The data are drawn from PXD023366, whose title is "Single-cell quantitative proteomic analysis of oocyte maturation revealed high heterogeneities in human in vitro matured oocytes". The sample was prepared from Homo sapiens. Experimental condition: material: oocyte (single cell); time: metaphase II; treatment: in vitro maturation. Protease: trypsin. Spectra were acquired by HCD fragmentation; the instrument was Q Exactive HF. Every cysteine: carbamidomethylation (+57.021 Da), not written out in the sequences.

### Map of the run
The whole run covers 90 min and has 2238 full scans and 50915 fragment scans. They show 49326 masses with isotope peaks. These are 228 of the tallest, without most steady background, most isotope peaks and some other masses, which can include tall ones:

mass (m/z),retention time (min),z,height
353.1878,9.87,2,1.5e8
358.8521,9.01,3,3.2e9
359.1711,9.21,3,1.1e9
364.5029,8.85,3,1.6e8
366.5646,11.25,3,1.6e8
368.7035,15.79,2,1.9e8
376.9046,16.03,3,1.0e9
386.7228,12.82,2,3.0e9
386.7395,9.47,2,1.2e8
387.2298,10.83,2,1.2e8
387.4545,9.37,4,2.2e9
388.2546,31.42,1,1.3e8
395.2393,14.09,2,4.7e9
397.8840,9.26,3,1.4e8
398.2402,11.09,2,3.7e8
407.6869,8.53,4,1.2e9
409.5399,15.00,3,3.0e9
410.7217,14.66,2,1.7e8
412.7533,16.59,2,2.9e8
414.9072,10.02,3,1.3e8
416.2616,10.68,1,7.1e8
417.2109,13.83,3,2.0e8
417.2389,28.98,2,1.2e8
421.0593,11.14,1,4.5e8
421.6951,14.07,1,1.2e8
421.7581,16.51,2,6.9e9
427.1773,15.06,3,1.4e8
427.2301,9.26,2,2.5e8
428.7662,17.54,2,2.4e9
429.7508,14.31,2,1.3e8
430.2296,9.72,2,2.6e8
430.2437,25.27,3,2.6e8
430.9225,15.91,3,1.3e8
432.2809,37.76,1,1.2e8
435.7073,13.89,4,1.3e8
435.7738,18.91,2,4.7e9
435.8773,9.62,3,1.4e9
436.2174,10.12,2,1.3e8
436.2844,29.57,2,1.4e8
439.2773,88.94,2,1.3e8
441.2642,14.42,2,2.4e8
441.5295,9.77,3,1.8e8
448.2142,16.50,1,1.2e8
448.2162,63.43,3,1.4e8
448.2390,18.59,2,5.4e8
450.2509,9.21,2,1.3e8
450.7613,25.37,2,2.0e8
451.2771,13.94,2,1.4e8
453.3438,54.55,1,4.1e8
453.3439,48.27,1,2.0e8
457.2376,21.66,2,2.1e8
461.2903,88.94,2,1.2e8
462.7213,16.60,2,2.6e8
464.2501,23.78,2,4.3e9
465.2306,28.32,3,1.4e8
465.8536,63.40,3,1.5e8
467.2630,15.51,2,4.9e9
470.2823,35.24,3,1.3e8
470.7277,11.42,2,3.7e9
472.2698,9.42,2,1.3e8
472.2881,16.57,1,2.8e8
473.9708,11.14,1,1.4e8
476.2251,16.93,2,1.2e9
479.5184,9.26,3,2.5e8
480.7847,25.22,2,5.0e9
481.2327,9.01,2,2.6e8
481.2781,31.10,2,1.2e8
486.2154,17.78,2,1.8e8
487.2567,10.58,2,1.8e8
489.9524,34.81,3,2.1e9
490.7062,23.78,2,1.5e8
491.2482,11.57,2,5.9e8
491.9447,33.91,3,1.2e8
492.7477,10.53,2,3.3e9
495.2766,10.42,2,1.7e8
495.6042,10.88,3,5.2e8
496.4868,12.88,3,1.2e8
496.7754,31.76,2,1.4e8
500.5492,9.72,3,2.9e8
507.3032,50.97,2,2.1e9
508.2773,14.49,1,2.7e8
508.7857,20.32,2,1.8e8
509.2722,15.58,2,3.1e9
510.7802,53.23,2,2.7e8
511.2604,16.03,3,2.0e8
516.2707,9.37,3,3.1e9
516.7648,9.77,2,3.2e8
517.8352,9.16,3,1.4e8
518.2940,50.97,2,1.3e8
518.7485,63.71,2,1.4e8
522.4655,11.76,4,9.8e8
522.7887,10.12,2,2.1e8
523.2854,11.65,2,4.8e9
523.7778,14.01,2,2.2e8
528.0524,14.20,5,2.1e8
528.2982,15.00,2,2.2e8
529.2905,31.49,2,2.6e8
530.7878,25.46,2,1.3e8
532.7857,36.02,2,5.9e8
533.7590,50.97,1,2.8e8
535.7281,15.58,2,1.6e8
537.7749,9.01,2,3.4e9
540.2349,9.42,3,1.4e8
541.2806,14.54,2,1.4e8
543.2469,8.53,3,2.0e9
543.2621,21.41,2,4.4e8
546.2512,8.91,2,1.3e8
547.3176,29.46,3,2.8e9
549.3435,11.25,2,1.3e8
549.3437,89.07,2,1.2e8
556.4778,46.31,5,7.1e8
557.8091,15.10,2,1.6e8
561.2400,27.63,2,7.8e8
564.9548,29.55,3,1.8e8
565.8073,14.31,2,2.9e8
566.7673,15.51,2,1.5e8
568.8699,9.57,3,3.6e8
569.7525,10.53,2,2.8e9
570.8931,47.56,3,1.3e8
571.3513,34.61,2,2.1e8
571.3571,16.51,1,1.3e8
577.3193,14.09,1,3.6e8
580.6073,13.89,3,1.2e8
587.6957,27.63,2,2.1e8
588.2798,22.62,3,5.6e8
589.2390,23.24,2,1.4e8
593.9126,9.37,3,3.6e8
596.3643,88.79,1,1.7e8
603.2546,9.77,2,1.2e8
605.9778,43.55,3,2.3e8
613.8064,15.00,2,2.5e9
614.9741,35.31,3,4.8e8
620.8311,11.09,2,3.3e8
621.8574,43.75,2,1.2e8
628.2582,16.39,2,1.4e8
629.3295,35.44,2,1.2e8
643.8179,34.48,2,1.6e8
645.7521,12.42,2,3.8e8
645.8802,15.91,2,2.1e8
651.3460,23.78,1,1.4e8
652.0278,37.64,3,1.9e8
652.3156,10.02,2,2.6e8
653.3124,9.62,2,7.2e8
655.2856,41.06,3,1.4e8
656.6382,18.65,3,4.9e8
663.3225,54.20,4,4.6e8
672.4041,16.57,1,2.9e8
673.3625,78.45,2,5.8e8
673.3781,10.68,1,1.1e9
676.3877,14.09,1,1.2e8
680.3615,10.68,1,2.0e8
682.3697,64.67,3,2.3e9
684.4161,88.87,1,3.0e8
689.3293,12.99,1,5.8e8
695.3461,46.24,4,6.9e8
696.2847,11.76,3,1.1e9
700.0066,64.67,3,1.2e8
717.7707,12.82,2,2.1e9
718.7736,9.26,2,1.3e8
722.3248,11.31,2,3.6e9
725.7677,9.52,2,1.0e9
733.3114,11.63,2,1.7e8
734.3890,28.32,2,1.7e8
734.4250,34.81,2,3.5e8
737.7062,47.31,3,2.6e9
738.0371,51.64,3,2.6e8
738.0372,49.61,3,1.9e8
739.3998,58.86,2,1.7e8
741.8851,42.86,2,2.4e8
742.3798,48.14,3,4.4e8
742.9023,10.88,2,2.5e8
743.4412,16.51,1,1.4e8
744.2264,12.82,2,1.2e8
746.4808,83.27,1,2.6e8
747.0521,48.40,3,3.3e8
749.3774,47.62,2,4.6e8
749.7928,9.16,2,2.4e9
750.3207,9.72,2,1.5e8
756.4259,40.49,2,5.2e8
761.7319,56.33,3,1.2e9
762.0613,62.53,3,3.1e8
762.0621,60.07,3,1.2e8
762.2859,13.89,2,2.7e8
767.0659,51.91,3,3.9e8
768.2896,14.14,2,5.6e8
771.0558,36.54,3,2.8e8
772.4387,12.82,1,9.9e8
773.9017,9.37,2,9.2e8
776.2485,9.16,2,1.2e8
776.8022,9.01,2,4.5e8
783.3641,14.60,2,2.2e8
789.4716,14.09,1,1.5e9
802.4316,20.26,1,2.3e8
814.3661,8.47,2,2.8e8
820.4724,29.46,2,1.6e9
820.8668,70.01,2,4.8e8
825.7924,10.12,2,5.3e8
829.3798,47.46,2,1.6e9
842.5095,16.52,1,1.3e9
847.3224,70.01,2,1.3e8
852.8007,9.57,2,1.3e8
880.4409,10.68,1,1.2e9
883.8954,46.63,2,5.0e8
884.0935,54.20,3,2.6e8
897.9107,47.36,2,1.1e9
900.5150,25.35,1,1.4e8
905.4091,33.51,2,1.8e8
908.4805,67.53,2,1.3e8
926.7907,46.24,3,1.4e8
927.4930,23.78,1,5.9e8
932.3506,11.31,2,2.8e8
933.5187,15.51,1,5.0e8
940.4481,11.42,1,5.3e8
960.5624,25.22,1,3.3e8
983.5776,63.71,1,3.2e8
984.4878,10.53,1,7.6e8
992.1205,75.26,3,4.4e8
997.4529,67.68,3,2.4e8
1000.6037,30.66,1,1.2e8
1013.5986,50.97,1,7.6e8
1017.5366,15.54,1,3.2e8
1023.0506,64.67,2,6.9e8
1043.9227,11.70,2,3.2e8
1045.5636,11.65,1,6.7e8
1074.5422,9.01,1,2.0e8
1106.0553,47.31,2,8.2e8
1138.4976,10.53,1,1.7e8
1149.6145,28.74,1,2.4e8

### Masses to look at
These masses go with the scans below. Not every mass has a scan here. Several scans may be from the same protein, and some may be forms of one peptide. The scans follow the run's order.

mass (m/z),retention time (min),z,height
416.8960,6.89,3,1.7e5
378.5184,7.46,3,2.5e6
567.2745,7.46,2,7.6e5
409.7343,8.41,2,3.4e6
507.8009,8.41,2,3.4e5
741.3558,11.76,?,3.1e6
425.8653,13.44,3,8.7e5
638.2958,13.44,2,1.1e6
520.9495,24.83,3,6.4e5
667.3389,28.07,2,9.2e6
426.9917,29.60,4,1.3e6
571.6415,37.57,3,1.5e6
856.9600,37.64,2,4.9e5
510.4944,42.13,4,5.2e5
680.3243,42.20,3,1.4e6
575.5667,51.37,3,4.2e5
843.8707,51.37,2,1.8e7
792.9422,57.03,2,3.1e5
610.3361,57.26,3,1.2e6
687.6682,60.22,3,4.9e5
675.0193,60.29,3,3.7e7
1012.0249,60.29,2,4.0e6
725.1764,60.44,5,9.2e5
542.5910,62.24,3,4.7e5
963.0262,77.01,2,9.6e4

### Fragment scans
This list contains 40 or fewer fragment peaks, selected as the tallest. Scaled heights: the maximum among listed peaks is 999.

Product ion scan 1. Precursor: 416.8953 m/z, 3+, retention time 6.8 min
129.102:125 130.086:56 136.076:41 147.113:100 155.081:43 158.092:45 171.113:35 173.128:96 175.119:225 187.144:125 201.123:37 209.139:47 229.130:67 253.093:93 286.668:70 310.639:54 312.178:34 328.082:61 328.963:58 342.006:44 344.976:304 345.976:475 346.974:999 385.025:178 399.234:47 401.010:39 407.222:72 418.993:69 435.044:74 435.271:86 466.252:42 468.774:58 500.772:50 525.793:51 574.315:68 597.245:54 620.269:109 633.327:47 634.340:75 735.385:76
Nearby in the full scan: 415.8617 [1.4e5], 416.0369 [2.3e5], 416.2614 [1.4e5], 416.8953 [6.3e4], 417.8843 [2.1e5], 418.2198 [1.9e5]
Leading candidate: TGQRPHHFLR
Probability correct: 85%
Not ruled out: other 15%
Source protein: Tryptophan--tRNA ligase, cytoplasmic (WARS1, P23381)
Ion assignments:
158.092	y1-NH3
175.119	y1
286.668	y4++
435.271	y3
574.315	y9++

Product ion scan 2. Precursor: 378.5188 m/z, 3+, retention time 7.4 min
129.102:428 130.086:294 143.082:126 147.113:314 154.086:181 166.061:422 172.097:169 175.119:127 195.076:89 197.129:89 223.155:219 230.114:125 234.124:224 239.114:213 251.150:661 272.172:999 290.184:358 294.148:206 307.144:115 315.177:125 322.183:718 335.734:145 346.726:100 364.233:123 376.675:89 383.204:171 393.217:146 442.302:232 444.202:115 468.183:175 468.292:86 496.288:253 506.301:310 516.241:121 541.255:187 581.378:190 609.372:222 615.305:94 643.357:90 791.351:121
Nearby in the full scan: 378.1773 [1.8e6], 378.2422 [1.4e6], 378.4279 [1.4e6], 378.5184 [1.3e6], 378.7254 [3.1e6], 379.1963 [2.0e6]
Leading candidate: ITQYSPHCK
Probability correct: 90%
Source protein: L-lactate dehydrogenase A-like 6A (LDHAL6A, Q6ZMR3)
Ion assignments:
129.102	y1-H2O
130.086	y1-NH3
147.113	y1
197.129	b2-H2O
307.144	y2
444.202	y3
541.255	y4
791.351	y6

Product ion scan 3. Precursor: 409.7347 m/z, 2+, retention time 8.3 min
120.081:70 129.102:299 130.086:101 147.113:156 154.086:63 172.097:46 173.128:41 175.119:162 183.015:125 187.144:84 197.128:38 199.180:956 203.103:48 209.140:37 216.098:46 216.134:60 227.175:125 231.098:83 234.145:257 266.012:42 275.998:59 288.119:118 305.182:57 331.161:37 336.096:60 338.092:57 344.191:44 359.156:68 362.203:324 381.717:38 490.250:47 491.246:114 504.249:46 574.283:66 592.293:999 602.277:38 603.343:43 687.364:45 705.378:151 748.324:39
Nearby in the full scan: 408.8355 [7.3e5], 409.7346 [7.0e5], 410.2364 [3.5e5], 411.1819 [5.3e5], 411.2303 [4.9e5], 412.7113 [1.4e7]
Leading candidate: LITEGASK
Probability correct: 99%
Source protein: Isocitrate dehydrogenase [NAD] subunit alpha, mitochondrial (IDH3A, P50213)
Ion assignments:
129.102	y1-H2O
130.086	y1-NH3
147.113	y1
199.180	a2
203.103	int(TE-CO)
216.098	int(GAS)
216.134	y2-H2O
227.175	b2
231.098	int(TE)
234.145	y2
288.119	int(TEG)
305.182	y3
344.191	y4-H2O
359.156	int(TEGA)
362.203	y4
491.246	y5
574.283	y6-H2O
592.293	y6
687.364	y7-H2O
705.378	y7

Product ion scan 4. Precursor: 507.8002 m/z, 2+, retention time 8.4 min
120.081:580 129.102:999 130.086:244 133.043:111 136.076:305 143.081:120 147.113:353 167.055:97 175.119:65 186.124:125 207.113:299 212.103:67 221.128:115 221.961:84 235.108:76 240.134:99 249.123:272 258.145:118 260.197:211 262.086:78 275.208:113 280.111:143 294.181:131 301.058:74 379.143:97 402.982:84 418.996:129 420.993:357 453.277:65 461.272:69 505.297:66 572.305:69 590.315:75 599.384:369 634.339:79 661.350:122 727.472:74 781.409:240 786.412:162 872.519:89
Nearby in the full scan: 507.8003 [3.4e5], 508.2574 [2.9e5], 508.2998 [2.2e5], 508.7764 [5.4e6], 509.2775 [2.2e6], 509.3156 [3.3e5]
Leading candidate: AASSVPNLKK
Probability correct: 90%
Source protein: Microtubule-associated protein 1S (MAP1S, Q66K74)
Ion assignments:
129.102	y1-H2O
130.086	y1-NH3
143.081	b2
147.113	y1
212.103	b3-H2O
275.208	y2
599.384	y5
872.519	y8

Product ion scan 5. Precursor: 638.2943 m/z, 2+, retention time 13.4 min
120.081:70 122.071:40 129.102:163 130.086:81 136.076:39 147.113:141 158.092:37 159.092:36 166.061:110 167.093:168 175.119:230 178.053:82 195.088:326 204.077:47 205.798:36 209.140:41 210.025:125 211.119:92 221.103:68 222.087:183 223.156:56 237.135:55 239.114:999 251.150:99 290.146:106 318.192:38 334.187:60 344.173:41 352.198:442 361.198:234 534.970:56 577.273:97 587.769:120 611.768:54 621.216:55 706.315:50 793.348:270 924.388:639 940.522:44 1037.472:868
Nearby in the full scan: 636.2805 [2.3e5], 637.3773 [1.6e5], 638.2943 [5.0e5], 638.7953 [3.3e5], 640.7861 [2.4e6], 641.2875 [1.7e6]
Leading candidate: THLMSESEWR
Probability correct: 99%
Source protein: Cyclin-dependent kinases regulatory subunit 1 (CKS1B, P61024)
Ion assignments:
158.092	y1-NH3
159.092	immonium W
175.119	y1
211.119	a2
221.103	b2-H2O
223.156	int(HL-CO)
239.114	b2
251.150	int(HL)
334.187	b3-H2O
344.173	y2-NH3
352.198	b3
361.198	y2
577.273	y4
587.769	y9++
706.315	y5
793.348	y6
924.388	y7
1037.472	y8

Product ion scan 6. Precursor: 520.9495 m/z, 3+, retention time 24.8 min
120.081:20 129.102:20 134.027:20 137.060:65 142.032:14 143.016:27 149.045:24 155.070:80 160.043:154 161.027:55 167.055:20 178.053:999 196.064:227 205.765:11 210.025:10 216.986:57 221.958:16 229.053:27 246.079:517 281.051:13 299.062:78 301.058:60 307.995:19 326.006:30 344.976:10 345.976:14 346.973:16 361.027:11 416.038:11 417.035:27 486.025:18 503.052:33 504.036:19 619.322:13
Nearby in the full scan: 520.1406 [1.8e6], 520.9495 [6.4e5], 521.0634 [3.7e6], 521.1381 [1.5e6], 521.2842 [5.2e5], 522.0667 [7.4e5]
Leading candidate: VKLTLEEEACLQK
Probability correct: 60%
Not ruled out: other 40%
Source protein: L-lactate dehydrogenase A-like 6A (LDHAL6A, Q6ZMR3), if the peptide is right
Ion assignments:
129.102	y1-H2O
619.322	y5

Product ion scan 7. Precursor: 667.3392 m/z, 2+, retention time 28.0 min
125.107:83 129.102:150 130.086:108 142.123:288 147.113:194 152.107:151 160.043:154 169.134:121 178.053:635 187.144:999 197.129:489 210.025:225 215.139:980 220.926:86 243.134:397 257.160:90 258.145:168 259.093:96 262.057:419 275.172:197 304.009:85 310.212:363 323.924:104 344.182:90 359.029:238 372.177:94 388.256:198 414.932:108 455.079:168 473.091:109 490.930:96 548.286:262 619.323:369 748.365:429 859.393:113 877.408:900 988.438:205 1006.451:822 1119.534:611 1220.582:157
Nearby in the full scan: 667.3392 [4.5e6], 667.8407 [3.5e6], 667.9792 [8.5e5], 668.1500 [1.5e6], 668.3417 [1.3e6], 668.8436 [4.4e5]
Leading candidate: LTLEEEACLQK
Probability correct: 99%
Source protein: L-lactate dehydrogenase A-like 6A (LDHAL6A, Q6ZMR3)
Ion assignments:
129.102	y1-H2O
130.086	y1-NH3
147.113	y1
187.144	a2
197.129	b2-H2O
215.139	b2
243.134	int(LE)
257.160	y2-H2O
258.145	y2-NH3
259.093	int(EE)
275.172	y2
310.212	b3-H2O
344.182	int(TLE)
372.177	int(LEE)
388.256	y3
548.286	y4
619.323	y5
748.365	y6
859.393	y7-H2O
877.408	y7
988.438	y8-H2O
1006.451	y8
1119.534	y9
1220.582	y10

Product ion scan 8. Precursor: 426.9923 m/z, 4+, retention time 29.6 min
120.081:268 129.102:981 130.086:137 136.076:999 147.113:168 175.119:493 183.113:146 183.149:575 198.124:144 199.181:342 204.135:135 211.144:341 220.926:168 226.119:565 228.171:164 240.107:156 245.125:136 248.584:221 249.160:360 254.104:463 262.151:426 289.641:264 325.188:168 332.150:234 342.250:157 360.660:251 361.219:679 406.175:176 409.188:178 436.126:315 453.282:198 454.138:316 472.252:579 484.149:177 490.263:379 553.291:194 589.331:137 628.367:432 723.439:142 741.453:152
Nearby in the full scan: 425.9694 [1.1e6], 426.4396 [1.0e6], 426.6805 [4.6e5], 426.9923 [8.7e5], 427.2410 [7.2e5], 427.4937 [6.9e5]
Leading candidate: LYPLIHDVHTQLAGK
Probability correct: 60%
Not ruled out: other 40%
Source protein: Polyadenylate-binding protein 1-like (PABPC1L, Q4VXU2), if the peptide is right
Ion assignments:
129.102	y1-H2O
130.086	y1-NH3
136.076	immonium Y
147.113	y1
204.135	y2
249.160	a2
553.291	y10++

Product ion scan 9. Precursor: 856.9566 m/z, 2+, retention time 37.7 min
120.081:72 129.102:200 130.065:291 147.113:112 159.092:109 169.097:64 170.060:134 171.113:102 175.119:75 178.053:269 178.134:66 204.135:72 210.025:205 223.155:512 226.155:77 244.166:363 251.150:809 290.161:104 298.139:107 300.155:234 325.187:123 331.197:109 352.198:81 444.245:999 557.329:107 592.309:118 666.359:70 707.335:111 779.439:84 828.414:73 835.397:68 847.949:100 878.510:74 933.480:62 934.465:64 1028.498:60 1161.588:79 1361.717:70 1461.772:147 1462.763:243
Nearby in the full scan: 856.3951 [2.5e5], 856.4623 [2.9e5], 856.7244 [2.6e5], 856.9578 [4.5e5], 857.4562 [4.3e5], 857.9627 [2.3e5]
Leading candidate: HLTSLNLVQNNFSPK isolated at M+1
Probability correct: 90%
Source protein: NACHT, LRR and PYD domains-containing protein 5 (NLRP5, P59047)
Ion assignments:
120.081	immonium F
129.102	y1-H2O
147.113	y1
223.155	a2
226.155	y2-H2O
244.166	y2
251.150	b2
331.197	y3
352.198	b3
592.309	y5
666.359	b6
779.439	b7
847.949	precursor-NH3++
878.510	b8
933.480	y8
1461.772	y13

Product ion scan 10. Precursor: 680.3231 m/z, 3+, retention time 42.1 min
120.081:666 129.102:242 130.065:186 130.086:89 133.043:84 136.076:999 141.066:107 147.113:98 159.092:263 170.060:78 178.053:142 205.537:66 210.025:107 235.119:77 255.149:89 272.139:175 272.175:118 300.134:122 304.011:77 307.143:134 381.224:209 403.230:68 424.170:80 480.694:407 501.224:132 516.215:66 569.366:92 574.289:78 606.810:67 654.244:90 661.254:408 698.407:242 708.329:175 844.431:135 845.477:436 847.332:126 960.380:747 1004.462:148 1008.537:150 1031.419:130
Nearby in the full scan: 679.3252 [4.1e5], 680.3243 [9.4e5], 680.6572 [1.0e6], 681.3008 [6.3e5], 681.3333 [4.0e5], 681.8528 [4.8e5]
Leading candidate: KDVLIEFYAP[Oxidation]WCGHCK
Probability correct: 90%
Source protein: Protein disulfide-isomerase A4 (PDIA4, P13667) (or a close relative)
Ion assignments:
120.081	immonium F
129.102	y1-H2O
130.086	y1-NH3
133.043	immonium C(cam)
136.076	immonium Y
147.113	y1
159.092	immonium W
272.139	int(P[Oxidation]W-CO)
300.134	int(P[Oxidation]W)
307.143	y2
424.170	y6++
480.694	y7++
501.224	y4
516.215	y8++
569.366	b5
654.244	int(P[Oxidation]WCGH)
661.254	y5
698.407	b6
845.477	b7
847.332	y6
960.380	y7
1008.537	b8
1031.419	y8

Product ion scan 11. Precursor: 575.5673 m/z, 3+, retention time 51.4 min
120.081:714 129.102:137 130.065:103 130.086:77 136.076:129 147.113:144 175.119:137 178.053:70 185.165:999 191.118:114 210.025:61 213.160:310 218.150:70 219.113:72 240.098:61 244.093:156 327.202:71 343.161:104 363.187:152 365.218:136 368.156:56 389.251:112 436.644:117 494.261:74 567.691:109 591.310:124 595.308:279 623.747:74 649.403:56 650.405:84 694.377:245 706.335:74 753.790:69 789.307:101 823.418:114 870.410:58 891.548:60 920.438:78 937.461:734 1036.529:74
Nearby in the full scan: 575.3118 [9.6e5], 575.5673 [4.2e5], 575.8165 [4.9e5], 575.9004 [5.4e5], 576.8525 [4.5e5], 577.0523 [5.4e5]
Leading candidate: FAMEPEEFDSDTLR plus a potassium ion in place of a proton (+37.956 Da), site not determined
Probability correct: 75%
Not ruled out: other 25%
Source protein: Protein disulfide-isomerase A4 (PDIA4, P13667), if the peptide is right
Ion assignments:
120.081	immonium F
175.119	y1
191.118	a2
219.113	b2
389.251	y3
591.310	y5
623.747	y10++
706.335	y6
753.790	y12++
789.307	y13++

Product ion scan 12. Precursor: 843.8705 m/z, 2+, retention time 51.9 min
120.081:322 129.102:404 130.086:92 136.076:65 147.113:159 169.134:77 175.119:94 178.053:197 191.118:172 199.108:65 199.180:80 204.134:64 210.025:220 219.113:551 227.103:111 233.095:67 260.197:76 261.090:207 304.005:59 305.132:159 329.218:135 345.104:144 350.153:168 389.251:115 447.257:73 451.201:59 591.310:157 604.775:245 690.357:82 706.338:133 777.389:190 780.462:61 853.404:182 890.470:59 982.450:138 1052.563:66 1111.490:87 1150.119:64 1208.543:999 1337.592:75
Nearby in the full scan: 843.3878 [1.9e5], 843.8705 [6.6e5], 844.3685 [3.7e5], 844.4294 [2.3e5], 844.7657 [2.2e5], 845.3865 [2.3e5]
Leading candidate: FAMEPEEFDSDTLR
Probability correct: 99%
Source protein: Protein disulfide-isomerase A4 (PDIA4, P13667)
Ion assignments:
120.081	immonium F
175.119	y1
191.118	a2
199.108	int(EP-CO)
219.113	b2
227.103	int(EP)
233.095	int(ME-CO)
261.090	int(ME)
350.153	b3
389.251	y3
591.310	y5
604.775	y10++
706.338	y6
853.404	y7
982.450	y8
1111.490	y9
1208.543	y10
1337.592	y11

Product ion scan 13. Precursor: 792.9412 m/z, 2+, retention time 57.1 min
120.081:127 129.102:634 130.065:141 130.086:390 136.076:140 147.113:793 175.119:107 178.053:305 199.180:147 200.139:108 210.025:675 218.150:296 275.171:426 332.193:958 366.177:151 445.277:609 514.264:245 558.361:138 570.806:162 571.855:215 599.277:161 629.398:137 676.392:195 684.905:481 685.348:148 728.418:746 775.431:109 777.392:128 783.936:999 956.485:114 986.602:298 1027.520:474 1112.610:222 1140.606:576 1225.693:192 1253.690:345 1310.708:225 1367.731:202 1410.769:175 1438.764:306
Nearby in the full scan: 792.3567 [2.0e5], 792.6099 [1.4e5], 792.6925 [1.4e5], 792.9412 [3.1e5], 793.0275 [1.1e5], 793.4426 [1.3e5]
Leading candidate: ESPERPFLAILGGAK
Probability correct: 99%
Source protein: Phosphoglycerate kinase 1 (PGK1, P00558)
Ion assignments:
120.081	immonium F
129.102	y1-H2O
130.086	y1-NH3
147.113	y1
200.139	y2-H2O
218.150	y2
275.171	y3
332.193	y4
445.277	y5
514.264	b9++
558.361	y6
570.806	b10++
571.855	y11++
599.277	b5
629.398	y7
676.392	y13-NH3++
684.905	y13++
728.418	y14++
783.936	precursor-H2O++
956.485	b8
986.602	y10
1027.520	b9
1112.610	a10
1140.606	b10
1225.693	a11
1253.690	b11
1310.708	b12
1367.731	b13
1410.769	a14
1438.764	b14

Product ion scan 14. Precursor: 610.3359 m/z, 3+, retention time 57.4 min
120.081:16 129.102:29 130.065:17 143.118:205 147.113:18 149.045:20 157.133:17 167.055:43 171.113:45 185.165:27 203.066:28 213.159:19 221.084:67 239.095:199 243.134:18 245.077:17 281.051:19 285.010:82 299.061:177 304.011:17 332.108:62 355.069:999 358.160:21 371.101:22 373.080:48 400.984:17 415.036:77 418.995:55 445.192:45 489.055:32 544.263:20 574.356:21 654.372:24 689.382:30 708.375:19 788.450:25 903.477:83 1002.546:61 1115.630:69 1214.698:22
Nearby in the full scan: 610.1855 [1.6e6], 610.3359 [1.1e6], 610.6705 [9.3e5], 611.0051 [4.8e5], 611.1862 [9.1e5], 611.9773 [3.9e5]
Leading candidate: GLSDELVLVDVDEGKLK
Probability correct: 99%
Source protein: L-lactate dehydrogenase A-like 6A (LDHAL6A, Q6ZMR3)
Ion assignments:
129.102	y1-H2O
143.118	a2
147.113	y1
171.113	b2
332.108	int(SDE)
358.160	int(DEL)
445.192	int(LSDE)
574.356	y5
689.382	y6
788.450	y7
903.477	y8
1002.546	y9
1115.630	y10
1214.698	y11

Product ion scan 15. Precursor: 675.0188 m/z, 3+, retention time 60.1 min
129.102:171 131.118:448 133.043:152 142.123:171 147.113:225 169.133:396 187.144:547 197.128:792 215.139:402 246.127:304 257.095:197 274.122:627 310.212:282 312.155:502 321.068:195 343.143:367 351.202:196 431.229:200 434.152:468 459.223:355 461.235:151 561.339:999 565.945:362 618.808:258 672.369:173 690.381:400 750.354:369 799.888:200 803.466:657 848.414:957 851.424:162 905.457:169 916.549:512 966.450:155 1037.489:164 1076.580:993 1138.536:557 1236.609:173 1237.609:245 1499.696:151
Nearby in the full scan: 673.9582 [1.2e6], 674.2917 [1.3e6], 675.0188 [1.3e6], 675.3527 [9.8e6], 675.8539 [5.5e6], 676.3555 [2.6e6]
Leading candidate: ITLPVDFVTADKFDENAK
Probability correct: 99%
Source protein: Phosphoglycerate kinase 1 (PGK1, P00558)
Ion assignments:
129.102	y1-H2O
147.113	y1
187.144	a2
197.128	b2-H2O
215.139	b2
310.212	b3-H2O
312.155	int(PVD)
459.223	int(PVDF)
461.235	y4
565.945	y15+++
750.354	y13++
799.888	y14++
848.414	y15++
851.424	y7
966.450	y8
1037.489	y9
1138.536	y10
1237.609	y11
1499.696	y13

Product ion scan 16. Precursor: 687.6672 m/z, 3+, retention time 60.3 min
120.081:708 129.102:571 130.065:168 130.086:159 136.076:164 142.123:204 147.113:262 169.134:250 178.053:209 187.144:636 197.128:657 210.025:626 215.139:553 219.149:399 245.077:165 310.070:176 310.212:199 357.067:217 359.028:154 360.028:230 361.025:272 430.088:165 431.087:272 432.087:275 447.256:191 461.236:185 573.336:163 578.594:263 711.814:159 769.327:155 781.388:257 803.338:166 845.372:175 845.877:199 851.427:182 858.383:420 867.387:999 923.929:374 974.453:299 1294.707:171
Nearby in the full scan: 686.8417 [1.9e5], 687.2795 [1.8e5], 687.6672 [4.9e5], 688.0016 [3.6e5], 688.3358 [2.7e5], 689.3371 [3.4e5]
Leading candidate: ITLPVDFVTADKFDENAK + a calcium ion in place of two protons (+37.947 Da) (site open)
Probability correct: 40%
Not ruled out: other 60%
Source protein: Phosphoglycerate kinase 1 (PGK1, P00558), if the peptide is right
Ion assignments:
120.081	immonium F
129.102	y1-H2O
130.086	y1-NH3
147.113	y1
187.144	a2
197.128	b2-H2O
215.139	b2
245.077	int(DE)
310.212	b3-H2O
461.236	y4
578.594	y15+++
711.814	y12++
769.327	y13++
851.427	y7
858.383	y15-H2O++
867.387	y15++
923.929	y16++
974.453	y17++

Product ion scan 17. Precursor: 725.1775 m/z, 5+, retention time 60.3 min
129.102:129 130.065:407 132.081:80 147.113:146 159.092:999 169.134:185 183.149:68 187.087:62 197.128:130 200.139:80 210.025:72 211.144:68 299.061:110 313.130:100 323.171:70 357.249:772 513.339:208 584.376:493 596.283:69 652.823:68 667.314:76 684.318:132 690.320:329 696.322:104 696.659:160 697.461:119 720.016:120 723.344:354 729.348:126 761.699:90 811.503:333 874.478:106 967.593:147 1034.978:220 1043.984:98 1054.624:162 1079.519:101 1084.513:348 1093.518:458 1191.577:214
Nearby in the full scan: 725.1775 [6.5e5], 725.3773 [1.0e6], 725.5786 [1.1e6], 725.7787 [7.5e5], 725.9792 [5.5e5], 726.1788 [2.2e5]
Leading candidate: LGIHSESCHGLILGEHGDSSVPVWSGVNIAGVPLK
Probability correct: 90%
Source protein: L-lactate dehydrogenase A-like 6A (LDHAL6A, Q6ZMR3)
Ion assignments:
129.102	y1-H2O
147.113	y1
159.092	immonium W
169.134	int(VP-CO)
183.149	int(PL-CO)
197.128	int(VP)
211.144	int(PL)
357.249	y3
513.339	y5
584.376	y6
596.283	b11++
652.823	b12++
667.314	b19+++
696.322	b20+++
696.659	b20+++ isotope
697.461	y7
729.348	b21+++
761.699	b22+++
811.503	y8
967.593	y10
1034.978	b20-H2O++
1043.984	b20++
1054.624	y11
1084.513	b21-H2O++
1093.518	b21++

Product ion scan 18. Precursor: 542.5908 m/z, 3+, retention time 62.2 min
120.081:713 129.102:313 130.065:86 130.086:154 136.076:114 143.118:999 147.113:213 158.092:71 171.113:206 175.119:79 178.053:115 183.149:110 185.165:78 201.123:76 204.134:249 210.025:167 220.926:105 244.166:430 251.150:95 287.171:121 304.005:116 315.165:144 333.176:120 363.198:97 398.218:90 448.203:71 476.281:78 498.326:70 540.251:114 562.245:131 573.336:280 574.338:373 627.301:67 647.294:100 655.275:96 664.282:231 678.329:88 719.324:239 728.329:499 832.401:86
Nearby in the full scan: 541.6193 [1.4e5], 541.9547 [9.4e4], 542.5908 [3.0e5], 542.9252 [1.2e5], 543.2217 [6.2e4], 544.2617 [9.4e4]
Leading candidate: GLSDELVLVDVDEGK + a calcium ion in place of two protons (+37.947 Da) (site open)
Probability correct: 40%
Not ruled out: other 60%
Source protein: L-lactate dehydrogenase A-like 6A (LDHAL6A, Q6ZMR3), if the peptide is right
Ion assignments:
129.102	y1-H2O
130.086	y1-NH3
143.118	a2
147.113	y1
171.113	b2
204.134	y2
315.165	y3-H2O
333.176	y3
448.203	y4
627.301	y11++
719.324	y13-H2O++
728.329	y13++

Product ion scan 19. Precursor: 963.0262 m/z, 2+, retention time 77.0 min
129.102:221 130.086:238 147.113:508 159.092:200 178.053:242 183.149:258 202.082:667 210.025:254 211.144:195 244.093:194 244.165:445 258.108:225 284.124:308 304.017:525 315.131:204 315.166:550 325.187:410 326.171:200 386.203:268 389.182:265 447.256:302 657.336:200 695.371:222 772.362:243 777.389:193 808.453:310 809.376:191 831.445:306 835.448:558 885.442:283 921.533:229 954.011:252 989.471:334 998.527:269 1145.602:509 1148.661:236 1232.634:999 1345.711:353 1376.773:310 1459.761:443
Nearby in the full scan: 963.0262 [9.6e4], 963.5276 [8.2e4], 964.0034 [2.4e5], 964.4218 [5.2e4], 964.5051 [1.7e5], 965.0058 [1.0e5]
Leading candidate: unassigned

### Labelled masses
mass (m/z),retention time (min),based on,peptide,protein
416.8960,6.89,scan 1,TGQRPHHFLR,WARS1
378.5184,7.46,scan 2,ITQYSPHCK,LDHAL6A
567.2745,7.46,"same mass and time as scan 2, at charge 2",ITQYSPHCK,LDHAL6A
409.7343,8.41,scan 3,LITEGASK,IDH3A
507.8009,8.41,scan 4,AASSVPNLKK,MAP1S
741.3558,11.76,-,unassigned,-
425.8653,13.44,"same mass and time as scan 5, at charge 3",THLMSESEWR,CKS1B
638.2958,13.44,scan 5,THLMSESEWR,CKS1B
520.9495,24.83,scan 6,VKLTLEEEACLQK (uncertain),"LDHAL6A, if the peptide is right"
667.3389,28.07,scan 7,LTLEEEACLQK,LDHAL6A
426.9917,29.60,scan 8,LYPLIHDVHTQLAGK (uncertain),"PABPC1L, if the peptide is right"
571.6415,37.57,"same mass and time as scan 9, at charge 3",HLTSLNLVQNNFSPK isolated at M+1,NLRP5
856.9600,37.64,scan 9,HLTSLNLVQNNFSPK isolated at M+1,NLRP5
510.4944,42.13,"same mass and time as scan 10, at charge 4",KDVLIEFYAP[Oxidation]WCGHCK,PDIA4 (or a close relative)
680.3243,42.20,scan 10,KDVLIEFYAP[Oxidation]WCGHCK,PDIA4 (or a close relative)
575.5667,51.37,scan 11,"FAMEPEEFDSDTLR plus a potassium ion in place of a proton (+37.956 Da), site not determined (uncertain)","PDIA4, if the peptide is right"
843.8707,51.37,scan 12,FAMEPEEFDSDTLR,PDIA4
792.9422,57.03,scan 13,ESPERPFLAILGGAK,PGK1
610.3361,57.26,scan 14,GLSDELVLVDVDEGKLK,LDHAL6A
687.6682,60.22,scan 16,"ITLPVDFVTADKFDENAK plus a calcium ion in place of two protons (+37.947 Da), site not determined (only a guess)","PGK1, if the peptide is right"
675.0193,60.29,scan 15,ITLPVDFVTADKFDENAK,PGK1
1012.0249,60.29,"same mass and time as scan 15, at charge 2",ITLPVDFVTADKFDENAK,PGK1
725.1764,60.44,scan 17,LGIHSESCHGLILGEHGDSSVPVWSGVNIAGVPLK,LDHAL6A
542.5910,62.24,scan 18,"GLSDELVLVDVDEGK and a calcium ion in place of two protons (+37.947 Da), position not fixed by the fragments (only a guess)","LDHAL6A, if the peptide is right"
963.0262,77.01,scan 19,unassigned,-

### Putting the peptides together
- Scans 2, 7, 14 and 17: 4 peptides of L-lactate dehydrogenase A-like 6A (LDHAL6A, Q6ZMR3). These scans cover residues 43-59, 124-132, 178-212 and 308-318 of its 332 residues. Scans 6 and 18 may belong here too.
- Scans 10 and 12: 2 peptides of Protein disulfide-isomerase A4 (PDIA4, P13667). These scans cover residues 486-499 and 544-559 of its 645 residues. 1 of the peptides could also come from a close relative. Scan 11 may belong here too.
- Scans 13 and 15: 2 peptides of Phosphoglycerate kinase 1 (PGK1, P00558). These scans cover residues 202-216 and 280-297 of its 417 residues. Scan 16 may belong here too.